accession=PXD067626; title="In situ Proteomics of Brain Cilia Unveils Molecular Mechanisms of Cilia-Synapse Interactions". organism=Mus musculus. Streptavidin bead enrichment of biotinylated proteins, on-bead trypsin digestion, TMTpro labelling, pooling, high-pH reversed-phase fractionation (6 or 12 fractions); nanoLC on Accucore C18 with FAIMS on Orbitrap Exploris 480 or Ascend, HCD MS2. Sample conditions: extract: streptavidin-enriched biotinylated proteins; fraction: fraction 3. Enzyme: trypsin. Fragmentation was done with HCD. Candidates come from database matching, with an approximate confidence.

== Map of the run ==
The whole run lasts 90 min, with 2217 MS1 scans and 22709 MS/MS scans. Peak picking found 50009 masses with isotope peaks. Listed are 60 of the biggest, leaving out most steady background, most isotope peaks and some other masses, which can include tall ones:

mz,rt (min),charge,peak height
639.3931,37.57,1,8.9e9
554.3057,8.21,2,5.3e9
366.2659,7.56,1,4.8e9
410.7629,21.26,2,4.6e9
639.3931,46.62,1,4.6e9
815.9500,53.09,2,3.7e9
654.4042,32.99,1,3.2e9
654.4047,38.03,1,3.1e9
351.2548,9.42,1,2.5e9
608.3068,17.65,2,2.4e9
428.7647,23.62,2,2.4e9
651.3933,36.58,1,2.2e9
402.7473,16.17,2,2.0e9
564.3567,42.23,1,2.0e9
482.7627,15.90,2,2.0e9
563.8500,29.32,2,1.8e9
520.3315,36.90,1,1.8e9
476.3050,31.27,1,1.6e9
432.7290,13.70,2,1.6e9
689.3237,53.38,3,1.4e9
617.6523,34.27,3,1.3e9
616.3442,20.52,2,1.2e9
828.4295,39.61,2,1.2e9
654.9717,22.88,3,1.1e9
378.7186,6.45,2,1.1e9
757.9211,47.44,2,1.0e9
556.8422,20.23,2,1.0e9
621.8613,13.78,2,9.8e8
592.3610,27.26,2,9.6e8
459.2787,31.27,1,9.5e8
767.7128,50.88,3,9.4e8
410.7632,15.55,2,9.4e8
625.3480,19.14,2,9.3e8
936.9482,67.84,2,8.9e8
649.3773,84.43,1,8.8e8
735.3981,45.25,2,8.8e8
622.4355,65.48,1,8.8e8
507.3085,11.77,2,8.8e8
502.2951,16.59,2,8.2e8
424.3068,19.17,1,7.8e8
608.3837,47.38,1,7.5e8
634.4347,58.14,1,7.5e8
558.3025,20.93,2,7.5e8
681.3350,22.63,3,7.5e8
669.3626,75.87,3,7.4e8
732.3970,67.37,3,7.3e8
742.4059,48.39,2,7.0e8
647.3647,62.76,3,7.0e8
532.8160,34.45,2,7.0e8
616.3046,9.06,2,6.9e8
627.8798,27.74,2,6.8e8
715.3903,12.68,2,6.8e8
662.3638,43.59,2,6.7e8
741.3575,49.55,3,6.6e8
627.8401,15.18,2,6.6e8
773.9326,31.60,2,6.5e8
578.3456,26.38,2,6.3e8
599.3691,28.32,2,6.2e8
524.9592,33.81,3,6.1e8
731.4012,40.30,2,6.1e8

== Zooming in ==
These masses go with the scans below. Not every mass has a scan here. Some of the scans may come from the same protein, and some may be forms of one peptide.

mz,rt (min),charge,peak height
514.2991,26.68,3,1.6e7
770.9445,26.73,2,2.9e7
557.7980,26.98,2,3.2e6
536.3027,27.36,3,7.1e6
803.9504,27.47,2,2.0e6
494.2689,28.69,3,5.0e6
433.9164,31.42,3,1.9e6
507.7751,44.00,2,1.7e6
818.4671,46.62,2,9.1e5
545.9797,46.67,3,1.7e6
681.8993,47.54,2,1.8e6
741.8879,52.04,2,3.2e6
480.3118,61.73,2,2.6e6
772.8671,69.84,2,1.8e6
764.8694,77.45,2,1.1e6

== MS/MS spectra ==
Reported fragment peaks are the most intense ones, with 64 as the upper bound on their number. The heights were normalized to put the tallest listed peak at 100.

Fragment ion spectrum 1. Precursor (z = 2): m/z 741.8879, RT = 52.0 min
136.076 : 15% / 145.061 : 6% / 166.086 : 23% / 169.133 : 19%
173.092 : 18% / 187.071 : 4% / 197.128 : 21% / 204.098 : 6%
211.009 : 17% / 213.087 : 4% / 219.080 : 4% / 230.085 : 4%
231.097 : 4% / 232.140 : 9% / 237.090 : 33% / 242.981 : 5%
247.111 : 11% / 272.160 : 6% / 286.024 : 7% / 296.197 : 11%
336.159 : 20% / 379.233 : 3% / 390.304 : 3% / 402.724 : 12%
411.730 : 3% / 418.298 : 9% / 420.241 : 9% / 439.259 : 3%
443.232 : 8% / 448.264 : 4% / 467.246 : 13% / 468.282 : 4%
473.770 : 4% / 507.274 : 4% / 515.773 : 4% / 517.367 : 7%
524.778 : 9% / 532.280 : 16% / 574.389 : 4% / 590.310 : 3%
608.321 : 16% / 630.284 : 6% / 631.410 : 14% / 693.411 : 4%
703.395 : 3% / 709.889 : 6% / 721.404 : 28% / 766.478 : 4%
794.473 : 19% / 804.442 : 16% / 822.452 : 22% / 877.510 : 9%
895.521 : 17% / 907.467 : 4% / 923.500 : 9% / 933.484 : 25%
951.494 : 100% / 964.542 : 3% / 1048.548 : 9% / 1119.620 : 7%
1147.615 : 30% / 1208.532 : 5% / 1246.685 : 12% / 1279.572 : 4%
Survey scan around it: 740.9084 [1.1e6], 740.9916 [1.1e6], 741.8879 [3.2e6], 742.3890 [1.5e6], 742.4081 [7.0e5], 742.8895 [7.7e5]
Assignments:
951.494 b_6+
237.090 y_2+
1147.615 b_8+
721.404 b_4+
933.484 b_6-H2O+
822.452 b_5+
197.128 int. PV
336.159 y_3+
169.133 int. PV-CO
173.092 y_2-CH4SO+
532.280 y_5+
804.442 b_5-H2O+
608.321 b_3+
1246.685 b_9+
247.111 int. VM(+15.99)
296.197 int. PVV
420.241 b_1+
923.500 a_6+
1048.548 b_7+
443.232 int. PVVM(+15.99)
1119.620 a_8+
272.160 y_3-CH4SO+
709.889 precursor-CH4SO++
507.274 b_2+
693.411 a_4+
468.282 y_5-CH4SO+
231.097 int. TE
213.087 int. TE-H2O
219.080 y_2-H2O+
703.395 b_4-H2O+
590.310 b_3-H2O+
Putative peptide: (+304.21)-DSTLTEPVVM(+15.99)A [99%]
Source protein: Serine/threonine-protein phosphatase 2A 56 kDa regulatory subunit gamma isoform (Ppp2r5c, Q60996)

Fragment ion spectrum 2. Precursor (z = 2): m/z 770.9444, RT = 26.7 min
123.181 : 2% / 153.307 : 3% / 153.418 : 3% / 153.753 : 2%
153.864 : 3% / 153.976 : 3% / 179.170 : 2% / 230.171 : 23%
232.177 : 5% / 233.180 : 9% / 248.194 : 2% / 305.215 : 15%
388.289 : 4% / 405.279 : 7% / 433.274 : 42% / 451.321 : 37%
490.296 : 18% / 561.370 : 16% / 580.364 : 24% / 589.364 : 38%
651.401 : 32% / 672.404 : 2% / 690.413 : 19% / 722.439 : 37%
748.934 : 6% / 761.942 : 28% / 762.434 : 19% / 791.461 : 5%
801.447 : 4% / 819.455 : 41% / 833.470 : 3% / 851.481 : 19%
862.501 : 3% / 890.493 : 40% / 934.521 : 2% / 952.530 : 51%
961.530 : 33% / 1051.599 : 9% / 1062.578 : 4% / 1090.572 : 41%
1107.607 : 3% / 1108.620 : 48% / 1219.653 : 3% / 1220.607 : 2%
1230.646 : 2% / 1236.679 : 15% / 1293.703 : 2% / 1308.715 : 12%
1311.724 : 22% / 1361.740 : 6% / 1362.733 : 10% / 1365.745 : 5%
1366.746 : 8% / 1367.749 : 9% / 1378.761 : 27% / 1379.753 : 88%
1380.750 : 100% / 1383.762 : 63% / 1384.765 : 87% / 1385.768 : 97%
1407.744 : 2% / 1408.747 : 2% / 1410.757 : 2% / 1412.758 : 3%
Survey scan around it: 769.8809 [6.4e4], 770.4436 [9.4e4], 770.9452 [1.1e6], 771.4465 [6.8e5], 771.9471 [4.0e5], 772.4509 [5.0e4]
Assignments:
952.530 y_6+
1108.620 y_8+
433.274 b_1+
819.455 b_5+
1090.572 b_8+
890.493 b_6+
589.364 b_3+
451.321 y_1+
722.439 y_4+
961.530 b_7+
651.401 y_3+
761.942 precursor-H2O++
580.364 y_2+
851.481 y_5+
690.413 b_4+
762.434 precursor-NH3++
490.296 b_2+
561.370 a_3+
305.215 tag ion
1051.599 y_7+
405.279 a_1+
791.461 a_5+
801.447 b_5-H2O+
1062.578 a_8+
833.470 y_5-H2O+
862.501 a_6+
672.404 b_4-H2O+
934.521 y_6-H2O+
Putative peptide: (+304.21)-QGVTEAAEK(+304.21) [99%]
Source protein: Beta-synuclein (Sncb, Q91ZZ3) (or a close relative)

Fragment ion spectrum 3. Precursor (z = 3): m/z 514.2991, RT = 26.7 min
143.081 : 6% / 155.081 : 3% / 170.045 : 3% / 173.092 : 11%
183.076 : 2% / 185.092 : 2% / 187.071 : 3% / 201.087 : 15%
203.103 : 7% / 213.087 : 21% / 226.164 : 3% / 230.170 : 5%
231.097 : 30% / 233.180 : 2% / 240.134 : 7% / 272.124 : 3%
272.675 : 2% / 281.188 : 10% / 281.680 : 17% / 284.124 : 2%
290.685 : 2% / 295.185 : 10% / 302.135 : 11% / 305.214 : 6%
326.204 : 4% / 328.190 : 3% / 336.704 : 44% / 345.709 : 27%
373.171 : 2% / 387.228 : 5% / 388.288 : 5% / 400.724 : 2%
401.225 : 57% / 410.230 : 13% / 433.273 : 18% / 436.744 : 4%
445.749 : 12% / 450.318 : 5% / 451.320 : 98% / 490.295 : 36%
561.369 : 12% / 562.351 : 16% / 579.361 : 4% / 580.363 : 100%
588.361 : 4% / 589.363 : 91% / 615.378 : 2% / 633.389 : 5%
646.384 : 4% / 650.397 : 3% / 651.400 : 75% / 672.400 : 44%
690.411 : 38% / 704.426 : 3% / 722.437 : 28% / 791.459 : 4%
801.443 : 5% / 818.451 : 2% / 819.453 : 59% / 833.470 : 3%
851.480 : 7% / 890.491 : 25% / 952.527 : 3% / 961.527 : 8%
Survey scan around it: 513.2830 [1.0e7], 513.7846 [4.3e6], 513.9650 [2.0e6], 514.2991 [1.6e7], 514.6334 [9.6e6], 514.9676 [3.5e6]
Same neutral mass as scan 2, at another charge and at about the same time. The peaks in common include scan 2's b_6+, b_7+, y_1+, y_2+, y_3+, y_4+, y_5+ and y_6+.
Assignments:
580.363 y_2+
451.320 y_1+
589.363 b_3+
651.400 y_3+
819.453 b_5+
672.400 b_4-H2O+
690.411 b_4+
490.295 b_2+
231.097 int. TE
722.437 y_4+
890.491 b_6+
213.087 int. TE-H2O
433.273 b_1+
281.680 y_2-H2O++
562.351 y_2-H2O+
201.087 int. EA
561.369 a_3+
173.092 int. EA-CO
302.135 int. TEA
961.527 b_7+
203.103 int. TE-CO
851.480 y_5+
143.081 int. AA
305.214 tag ion
801.443 b_5-H2O+
633.389 y_3-H2O+
791.459 a_5+
326.204 y_3++
272.124 int. EAA
833.470 y_5-H2O+
704.426 y_4-H2O+
952.527 y_6+
226.164 y_1++
183.076 int. EA-H2O
284.124 int. TEA-H2O
290.685 y_2++
373.171 int. TEAA
Putative peptide: (+304.21)-QGVTEAAEK(+304.21) [99%]
Source protein: Beta-synuclein (Sncb, Q91ZZ3) (or a close relative)

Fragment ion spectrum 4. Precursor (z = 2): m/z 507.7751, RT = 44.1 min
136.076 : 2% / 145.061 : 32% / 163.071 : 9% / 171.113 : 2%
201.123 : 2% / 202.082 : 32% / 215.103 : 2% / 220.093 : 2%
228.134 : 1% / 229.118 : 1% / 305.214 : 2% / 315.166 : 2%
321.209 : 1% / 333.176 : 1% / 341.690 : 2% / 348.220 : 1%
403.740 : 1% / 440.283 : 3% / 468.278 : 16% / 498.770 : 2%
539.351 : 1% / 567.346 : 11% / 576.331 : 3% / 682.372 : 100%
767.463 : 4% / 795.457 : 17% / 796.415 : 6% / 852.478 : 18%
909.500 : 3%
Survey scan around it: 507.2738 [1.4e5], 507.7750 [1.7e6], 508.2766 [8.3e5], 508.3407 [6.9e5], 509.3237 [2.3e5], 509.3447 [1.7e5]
Assignments:
682.372 b_3+
202.082 y_3-H2O+
145.061 y_2-H2O+
852.478 b_5+
795.457 b_4+
468.278 b_1+
567.346 b_2+
163.071 y_2+
767.463 a_4+
440.283 a_1+
909.500 b_6+
171.113 int. LG
136.076 Y immonium
201.123 int. DL-CO
315.166 y_4-H2O+
220.093 y_3+
215.103 int. VD
305.214 tag ion
498.770 precursor-H2O++
229.118 int. DL
539.351 a_2+
228.134 int. LGG
333.176 y_4+
Putative peptide: (+304.21)-YVDLGGS [99%]
Source protein: Amine oxidase [flavin-containing] B (Maob, Q8BW75)

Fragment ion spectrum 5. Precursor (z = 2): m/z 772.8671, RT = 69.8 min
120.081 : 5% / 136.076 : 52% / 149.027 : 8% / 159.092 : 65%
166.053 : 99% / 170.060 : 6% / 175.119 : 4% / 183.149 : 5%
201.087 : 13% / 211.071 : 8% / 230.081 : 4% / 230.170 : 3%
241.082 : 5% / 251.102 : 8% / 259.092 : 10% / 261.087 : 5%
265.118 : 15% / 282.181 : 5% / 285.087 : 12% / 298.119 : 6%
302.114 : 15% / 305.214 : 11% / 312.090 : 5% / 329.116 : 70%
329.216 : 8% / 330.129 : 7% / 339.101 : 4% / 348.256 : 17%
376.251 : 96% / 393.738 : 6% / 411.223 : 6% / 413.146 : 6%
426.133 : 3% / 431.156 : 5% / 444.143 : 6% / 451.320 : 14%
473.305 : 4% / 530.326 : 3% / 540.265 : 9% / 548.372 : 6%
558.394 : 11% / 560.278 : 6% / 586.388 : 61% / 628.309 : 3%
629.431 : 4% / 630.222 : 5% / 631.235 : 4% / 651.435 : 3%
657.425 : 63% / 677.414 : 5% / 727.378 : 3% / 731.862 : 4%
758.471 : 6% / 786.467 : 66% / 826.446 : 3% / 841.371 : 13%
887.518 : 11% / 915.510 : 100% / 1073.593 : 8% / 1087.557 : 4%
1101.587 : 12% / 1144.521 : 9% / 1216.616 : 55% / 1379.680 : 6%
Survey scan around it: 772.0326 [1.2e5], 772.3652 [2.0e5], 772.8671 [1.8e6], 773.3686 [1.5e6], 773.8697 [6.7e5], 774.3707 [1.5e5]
Assignments:
915.510 b_6+
166.053 y_1+
376.251 b_1+
329.116 y_2+
786.467 b_5+
159.092 W immonium
657.425 b_4+
586.388 b_3+
1216.616 b_8+
136.076 Y immonium
348.256 a_1+
265.118 y_2-CH4SO+
302.114 int. WD
201.087 int. AE
1101.587 b_7+
887.518 a_6+
305.214 tag ion
558.394 a_3+
259.092 int. EE
540.265 int. PLAEE
1073.593 a_7+
330.129 int. AEE
411.223 int. PLAE
444.143 y_3+
413.146 int. EWD-H2O
1379.680 b_9+
758.471 a_5+
431.156 int. EWD
241.082 int. EE-H2O
630.222 y_4+
282.181 int. PLA
629.431 a_4+
473.305 b_2+
426.133 y_3-H2O+
Putative peptide: (+304.21)-APLAEEWDYM(+15.99) [99%]
Source protein: Amine oxidase [flavin-containing] B (Maob, Q8BW75)

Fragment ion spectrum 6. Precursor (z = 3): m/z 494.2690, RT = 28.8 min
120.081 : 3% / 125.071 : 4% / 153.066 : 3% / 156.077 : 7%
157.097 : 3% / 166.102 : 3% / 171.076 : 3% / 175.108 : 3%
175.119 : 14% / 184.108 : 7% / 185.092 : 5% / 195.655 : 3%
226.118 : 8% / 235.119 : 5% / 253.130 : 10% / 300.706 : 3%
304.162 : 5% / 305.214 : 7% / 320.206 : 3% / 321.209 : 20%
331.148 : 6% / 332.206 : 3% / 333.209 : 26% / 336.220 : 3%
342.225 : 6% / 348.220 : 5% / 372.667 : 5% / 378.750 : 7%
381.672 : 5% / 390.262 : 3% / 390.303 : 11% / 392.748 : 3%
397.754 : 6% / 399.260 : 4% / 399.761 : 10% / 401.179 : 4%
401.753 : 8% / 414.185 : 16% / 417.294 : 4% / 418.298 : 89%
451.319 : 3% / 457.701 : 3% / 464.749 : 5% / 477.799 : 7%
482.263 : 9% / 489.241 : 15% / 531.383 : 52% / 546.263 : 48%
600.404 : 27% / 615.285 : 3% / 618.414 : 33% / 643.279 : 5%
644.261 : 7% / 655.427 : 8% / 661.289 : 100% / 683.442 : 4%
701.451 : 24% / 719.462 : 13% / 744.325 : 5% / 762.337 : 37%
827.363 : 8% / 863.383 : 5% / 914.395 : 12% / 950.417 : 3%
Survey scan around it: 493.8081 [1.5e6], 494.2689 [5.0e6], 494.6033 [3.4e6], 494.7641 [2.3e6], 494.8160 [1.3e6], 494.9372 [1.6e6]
Assignments:
661.289 y_6+
418.298 b_1+
531.383 b_2+
546.263 y_5+
762.337 y_7+
618.414 b_3+
600.404 b_3-H2O+
701.451 b_4-H2O+
489.241 y_4+
175.119 y_1+
719.462 b_4+
390.303 a_1+
305.214 tag ion
644.261 y_6-NH3+
331.148 y_6++
643.279 y_6-H2O+
381.672 y_7++
744.325 y_7-H2O+
863.383 y_8+
304.162 y_2+
372.667 y_7-H2O++
950.417 y_9+
Putative peptide: (+304.21)-IISTTN(+0.98)GGQER [99%]
Source protein: Amine oxidase [flavin-containing] B (Maob, Q8BW75)

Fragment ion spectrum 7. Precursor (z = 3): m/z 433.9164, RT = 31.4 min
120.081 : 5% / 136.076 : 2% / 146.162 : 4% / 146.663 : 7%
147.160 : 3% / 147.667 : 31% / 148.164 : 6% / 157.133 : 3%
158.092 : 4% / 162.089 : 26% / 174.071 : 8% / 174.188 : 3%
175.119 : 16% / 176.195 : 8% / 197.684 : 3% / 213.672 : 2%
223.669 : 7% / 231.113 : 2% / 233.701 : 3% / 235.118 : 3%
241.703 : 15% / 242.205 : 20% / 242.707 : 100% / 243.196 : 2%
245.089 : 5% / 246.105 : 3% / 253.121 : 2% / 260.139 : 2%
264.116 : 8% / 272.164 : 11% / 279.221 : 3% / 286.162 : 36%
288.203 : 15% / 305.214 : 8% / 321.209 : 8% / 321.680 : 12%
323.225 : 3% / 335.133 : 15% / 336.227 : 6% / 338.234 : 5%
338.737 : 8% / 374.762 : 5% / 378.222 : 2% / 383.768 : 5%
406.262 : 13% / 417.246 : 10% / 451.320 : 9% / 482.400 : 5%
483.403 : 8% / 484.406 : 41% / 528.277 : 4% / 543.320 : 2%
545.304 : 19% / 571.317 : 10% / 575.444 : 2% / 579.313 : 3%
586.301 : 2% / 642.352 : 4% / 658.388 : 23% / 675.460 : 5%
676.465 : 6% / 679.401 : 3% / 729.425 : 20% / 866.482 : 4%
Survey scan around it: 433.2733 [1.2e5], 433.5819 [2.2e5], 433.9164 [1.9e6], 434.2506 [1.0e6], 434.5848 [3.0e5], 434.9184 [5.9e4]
Assignments:
286.162 b_2++
658.388 y_5+
729.425 y_6+
545.304 y_4+
175.119 y_1+
288.203 y_2+
406.262 a_1+
321.680 b_3++
417.246 y_3+
571.317 b_2+
305.214 tag ion
528.277 y_4-NH3+
642.352 b_3+
158.092 y_1-NH3+
866.482 y_7+
378.222 b_4++
543.320 a_2+
Putative peptide: (+304.21)-EHALQELR [99%]
Source protein: Heat shock 70 kDa protein 12B (Hspa12b, Q9CZJ2)

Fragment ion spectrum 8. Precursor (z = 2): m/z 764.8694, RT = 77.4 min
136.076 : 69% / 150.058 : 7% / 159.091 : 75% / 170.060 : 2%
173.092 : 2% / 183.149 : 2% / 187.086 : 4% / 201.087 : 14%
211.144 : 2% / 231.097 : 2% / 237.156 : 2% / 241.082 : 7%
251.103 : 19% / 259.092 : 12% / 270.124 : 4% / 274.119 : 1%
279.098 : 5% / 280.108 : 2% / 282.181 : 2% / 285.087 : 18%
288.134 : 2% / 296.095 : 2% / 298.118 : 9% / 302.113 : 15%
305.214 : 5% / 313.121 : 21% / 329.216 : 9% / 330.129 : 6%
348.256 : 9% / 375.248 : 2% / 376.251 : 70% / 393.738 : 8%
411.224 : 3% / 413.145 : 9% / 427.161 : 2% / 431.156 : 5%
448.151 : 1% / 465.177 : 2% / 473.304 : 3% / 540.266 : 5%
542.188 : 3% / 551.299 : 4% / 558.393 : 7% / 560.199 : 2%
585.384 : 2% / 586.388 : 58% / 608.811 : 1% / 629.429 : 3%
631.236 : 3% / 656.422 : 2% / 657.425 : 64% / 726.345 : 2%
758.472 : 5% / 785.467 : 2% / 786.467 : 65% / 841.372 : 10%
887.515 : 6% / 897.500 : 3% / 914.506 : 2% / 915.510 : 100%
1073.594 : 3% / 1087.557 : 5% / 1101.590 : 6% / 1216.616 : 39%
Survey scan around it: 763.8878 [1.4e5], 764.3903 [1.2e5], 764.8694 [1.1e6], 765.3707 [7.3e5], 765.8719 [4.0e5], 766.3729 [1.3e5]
Against scan 5, this peptide measures about 16.00 Da lighter. The peaks in common include that scan's b_1+, b_2+, b_3+, b_4+, b_5+, b_6+, b_7+ and b_8+. Shifted by that mass: scan 5's y_1+ to 150.058, y_2+ to 313.121.
Assignments:
915.510 b_6+
159.091 W immonium
376.251 b_1+
136.076 Y immonium
786.467 b_5+
657.425 b_4+
586.388 b_3+
1216.616 b_8+
313.121 y_2+
251.103 int. DY-CO
302.113 int. WD
201.087 int. AE
259.092 int. EE
348.256 a_1+
413.145 int. EWD-H2O
150.058 y_1+
558.393 a_3+
241.082 int. EE-H2O
330.129 int. AEE
887.515 a_6+
1101.590 b_7+
540.266 int. PLAEE
431.156 int. EWD
758.472 a_5+
279.098 int. DY
305.214 tag ion
1073.594 a_7+
629.429 a_4+
897.500 b_6-H2O+
411.224 int. PLAE
473.304 b_2+
173.092 int. AE-CO
183.149 int. PL-CO
560.199 int. EEWD
282.181 int. PLA
231.097 int. EE-CO
211.144 int. PL
465.177 int. WDY
726.345 int. PLAEEW
274.119 int. WD-CO
Putative peptide: (+304.21)-APLAEEWDYM [99%]
Source protein: Amine oxidase [flavin-containing] B (Maob, Q8BW75)

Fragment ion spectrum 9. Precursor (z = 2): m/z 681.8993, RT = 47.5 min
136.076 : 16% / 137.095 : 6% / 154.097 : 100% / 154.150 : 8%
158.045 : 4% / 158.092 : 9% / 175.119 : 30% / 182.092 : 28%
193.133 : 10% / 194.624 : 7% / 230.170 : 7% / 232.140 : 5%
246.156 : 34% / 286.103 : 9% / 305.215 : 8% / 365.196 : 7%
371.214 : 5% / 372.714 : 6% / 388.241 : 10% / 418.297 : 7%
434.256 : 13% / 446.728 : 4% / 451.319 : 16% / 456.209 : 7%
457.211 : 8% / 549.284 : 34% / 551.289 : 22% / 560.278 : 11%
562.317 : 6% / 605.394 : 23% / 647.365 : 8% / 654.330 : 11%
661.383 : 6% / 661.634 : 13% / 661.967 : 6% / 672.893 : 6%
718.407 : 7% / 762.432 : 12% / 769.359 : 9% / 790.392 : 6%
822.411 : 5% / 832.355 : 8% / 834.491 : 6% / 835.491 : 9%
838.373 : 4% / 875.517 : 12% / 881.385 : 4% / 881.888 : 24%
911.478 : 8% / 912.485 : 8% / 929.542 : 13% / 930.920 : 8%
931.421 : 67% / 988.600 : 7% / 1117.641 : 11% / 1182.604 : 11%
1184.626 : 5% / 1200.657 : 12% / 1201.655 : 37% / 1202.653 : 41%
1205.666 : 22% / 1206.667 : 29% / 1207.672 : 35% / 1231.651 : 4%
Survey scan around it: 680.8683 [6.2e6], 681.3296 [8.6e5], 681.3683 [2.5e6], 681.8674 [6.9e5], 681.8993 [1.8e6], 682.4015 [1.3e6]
Assignments:
246.156 y_2+
175.119 y_1+
929.542 y_8+
434.256 b_1+
875.517 b_5+
762.432 b_4+
1117.641 b_7+
158.092 y_1-NH3+
305.215 tag ion
988.600 b_6+
672.893 precursor-H2O++
661.383 b_3+
562.317 b_2+
Putative peptide: (+304.21)-EQVTLLEAR [99%]
Source protein: Coiled-coil and C2 domain-containing protein 1B (Cc2d1b, Q8BRN9)

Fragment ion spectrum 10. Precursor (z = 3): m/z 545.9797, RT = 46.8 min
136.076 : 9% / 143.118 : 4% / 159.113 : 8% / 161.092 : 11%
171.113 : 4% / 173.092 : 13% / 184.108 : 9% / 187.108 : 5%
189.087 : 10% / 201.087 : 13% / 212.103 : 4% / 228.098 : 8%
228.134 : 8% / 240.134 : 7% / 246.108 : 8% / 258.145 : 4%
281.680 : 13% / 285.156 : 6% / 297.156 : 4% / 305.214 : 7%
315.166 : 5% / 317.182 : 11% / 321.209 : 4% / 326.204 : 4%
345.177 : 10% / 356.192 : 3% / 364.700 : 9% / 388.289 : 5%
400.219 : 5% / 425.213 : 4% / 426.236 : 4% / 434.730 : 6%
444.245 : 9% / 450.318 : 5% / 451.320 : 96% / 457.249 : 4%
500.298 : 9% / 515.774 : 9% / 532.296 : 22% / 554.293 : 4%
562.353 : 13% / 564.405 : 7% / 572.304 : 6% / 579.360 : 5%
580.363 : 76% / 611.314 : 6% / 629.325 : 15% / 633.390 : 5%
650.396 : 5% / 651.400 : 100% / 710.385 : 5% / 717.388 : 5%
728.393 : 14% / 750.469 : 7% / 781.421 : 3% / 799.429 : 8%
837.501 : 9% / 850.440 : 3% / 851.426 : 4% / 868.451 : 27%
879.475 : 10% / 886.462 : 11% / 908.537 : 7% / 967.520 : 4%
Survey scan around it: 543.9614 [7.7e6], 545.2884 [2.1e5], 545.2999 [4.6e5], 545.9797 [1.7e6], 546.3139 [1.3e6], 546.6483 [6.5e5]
Assignments:
651.400 y_3+
451.320 y_1+
580.363 y_2+
868.451 b_10-H2O+
629.325 b_7+
728.393 b_8+
173.092 int. AE-CO
562.353 y_2-H2O+
281.680 y_2-H2O++
201.087 int. AE
161.092 a_2+
317.182 a_4+
886.462 b_10+
345.177 b_4+
189.087 b_2+
837.501 y_5+
444.245 b_5+
228.098 b_3-H2O+
246.108 b_3+
799.429 b_9+
228.134 int. VQ
159.113 int. SV-CO
908.537 y_6+
240.134 int. VAS-H2O
750.469 y_4+
305.214 tag ion
572.304 b_6+
285.156 int. VQG
611.314 b_7-H2O+
187.108 int. SV
633.390 y_3-H2O+
315.166 int. GVAS
710.385 b_8-H2O+
554.293 b_6-H2O+
426.236 b_5-H2O+
967.520 b_11-H2O+
258.145 int. VAS
143.118 int. VA-CO
171.113 int. VA
326.204 y_3++
781.421 b_9-H2O+
356.192 int. QGVA
Putative peptide: TSGVVQGVASVAEK(+304.21) [99%]
Source protein: Beta-synuclein (Sncb, Q91ZZ3)

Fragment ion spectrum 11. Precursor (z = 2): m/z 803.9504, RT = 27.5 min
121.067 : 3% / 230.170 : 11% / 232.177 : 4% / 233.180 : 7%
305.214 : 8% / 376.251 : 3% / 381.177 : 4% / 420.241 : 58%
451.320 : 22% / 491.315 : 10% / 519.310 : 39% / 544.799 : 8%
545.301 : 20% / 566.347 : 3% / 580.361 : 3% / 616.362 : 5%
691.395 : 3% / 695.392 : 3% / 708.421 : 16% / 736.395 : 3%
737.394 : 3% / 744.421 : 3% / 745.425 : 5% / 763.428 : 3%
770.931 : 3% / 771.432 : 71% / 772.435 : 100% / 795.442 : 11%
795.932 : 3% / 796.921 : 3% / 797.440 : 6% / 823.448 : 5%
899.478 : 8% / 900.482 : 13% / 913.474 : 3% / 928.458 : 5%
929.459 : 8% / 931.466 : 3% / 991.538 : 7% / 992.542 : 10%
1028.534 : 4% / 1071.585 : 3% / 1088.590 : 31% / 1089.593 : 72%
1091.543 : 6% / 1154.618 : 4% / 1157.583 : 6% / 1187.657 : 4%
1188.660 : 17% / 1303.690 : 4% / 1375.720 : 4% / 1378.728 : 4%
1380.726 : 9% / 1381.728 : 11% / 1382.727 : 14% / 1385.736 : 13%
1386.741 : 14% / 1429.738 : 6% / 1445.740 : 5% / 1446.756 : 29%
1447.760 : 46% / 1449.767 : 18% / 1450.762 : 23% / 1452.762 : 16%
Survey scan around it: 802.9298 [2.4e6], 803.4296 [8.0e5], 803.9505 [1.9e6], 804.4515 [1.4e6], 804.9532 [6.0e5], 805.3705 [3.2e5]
Assignments:
420.241 b_1+
519.310 b_2+
1088.590 y_7+
451.320 y_1+
708.421 y_3+
795.442 precursor-NH3++
491.315 a_2+
544.799 y_7++
305.214 tag ion
899.478 b_6+
991.538 y_6+
616.362 b_3+
823.448 y_4+
1187.657 y_8+
381.177 int. PPAD
580.361 y_2+
691.395 y_3-NH3+
Putative peptide: (+304.21)-DVPPADQEK(+304.21) [99%]
Source protein: Serine/threonine-protein phosphatase 2A 56 kDa regulatory subunit gamma isoform (Ppp2r5c, Q60996)

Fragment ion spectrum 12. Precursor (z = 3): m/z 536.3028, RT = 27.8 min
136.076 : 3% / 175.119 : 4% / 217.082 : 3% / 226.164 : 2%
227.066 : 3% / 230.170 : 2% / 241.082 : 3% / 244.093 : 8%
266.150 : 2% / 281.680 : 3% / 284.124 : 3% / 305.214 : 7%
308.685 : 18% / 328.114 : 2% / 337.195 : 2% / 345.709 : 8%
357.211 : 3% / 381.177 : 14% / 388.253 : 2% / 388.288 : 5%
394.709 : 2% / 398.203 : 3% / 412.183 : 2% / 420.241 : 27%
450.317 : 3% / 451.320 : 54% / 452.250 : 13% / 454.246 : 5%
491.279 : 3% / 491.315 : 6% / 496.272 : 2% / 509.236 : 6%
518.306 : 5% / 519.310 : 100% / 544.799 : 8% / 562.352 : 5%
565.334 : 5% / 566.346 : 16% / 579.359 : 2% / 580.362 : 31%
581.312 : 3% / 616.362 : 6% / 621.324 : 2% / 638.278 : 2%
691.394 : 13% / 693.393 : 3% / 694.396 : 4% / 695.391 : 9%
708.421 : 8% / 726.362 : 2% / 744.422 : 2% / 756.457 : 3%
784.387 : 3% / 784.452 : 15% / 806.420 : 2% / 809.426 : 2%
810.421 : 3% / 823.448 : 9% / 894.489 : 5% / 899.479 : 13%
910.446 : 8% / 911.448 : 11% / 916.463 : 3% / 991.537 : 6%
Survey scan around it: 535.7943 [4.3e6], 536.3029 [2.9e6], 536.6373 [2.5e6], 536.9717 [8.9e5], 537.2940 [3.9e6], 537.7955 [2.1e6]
The same neutral mass as scan 11, in a different charge state and at about the same time. The peaks in common include scan 11's b_3+, b_6+, y_1+, y_2+, y_3+, y_4+, y_6+ and y_7++.
Assignments:
519.310 b_2+
451.320 y_1+
580.362 y_2+
420.241 b_1+
784.452 b_5+
381.177 int. PPAD
691.394 y_3-NH3+
899.479 b_6+
823.448 y_4+
708.421 y_3+
345.709 y_3-H2O++
544.799 y_7++
244.093 int. DQ
305.214 tag ion
616.362 b_3+
509.236 int. PPADQ
491.315 a_2+
991.537 y_6+
562.352 y_2-H2O+
894.489 y_5+
284.124 int. PAD
756.457 a_5+
281.680 y_2-H2O++
496.272 y_6++
806.420 y_4-NH3+
266.150 int. PPA
226.164 y_1++
638.278 int. PPADQE
412.183 int. PADQ
Putative peptide: (+304.21)-DVPPADQEK(+304.21) [99%]
Source protein: Serine/threonine-protein phosphatase 2A 56 kDa regulatory subunit gamma isoform (Ppp2r5c, Q60996)

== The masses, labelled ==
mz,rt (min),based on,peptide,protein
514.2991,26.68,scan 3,(+304.21)-QGVTEAAEK(+304.21),Sncb (or a close relative)
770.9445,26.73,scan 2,(+304.21)-QGVTEAAEK(+304.21),Sncb (or a close relative)
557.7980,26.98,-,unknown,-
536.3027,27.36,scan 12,(+304.21)-DVPPADQEK(+304.21),Ppp2r5c
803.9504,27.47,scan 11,(+304.21)-DVPPADQEK(+304.21),Ppp2r5c
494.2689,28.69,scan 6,(+304.21)-IISTTN(+0.98)GGQER,Maob
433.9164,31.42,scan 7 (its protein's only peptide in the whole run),(+304.21)-EHALQELR,Hspa12b (rests on one peptide)
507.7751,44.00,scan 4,(+304.21)-YVDLGGS,Maob
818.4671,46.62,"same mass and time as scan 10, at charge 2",TSGVVQGVASVAEK(+304.21),Sncb
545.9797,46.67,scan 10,TSGVVQGVASVAEK(+304.21),Sncb
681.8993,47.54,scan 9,(+304.21)-EQVTLLEAR,Cc2d1b
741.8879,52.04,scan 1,(+304.21)-DSTLTEPVVM(+15.99)A,Ppp2r5c
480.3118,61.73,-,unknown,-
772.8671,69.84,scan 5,(+304.21)-APLAEEWDYM(+15.99),Maob
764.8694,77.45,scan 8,(+304.21)-APLAEEWDYM,Maob

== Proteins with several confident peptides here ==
- Scans 1, 11 and 12: 2 peptides of Serine/threonine-protein phosphatase 2A 56 kDa regulatory subunit gamma isoform (Ppp2r5c, Q60996). These scans cover residues 32-40 and 278-288 of its 524 residues.
- Scans 2, 3 and 10: 2 peptides of Beta-synuclein (Sncb, Q91ZZ3). These scans cover residues 24-32 and 44-57 of its 133 residues. 1 of the peptides could also come from a close relative.
- Scans 4, 5, 6 and 8: 3 peptides of Amine oxidase [flavin-containing] B (Maob, Q8BW75). These scans cover residues 53-59, 137-146 and 198-208 of its 520 residues.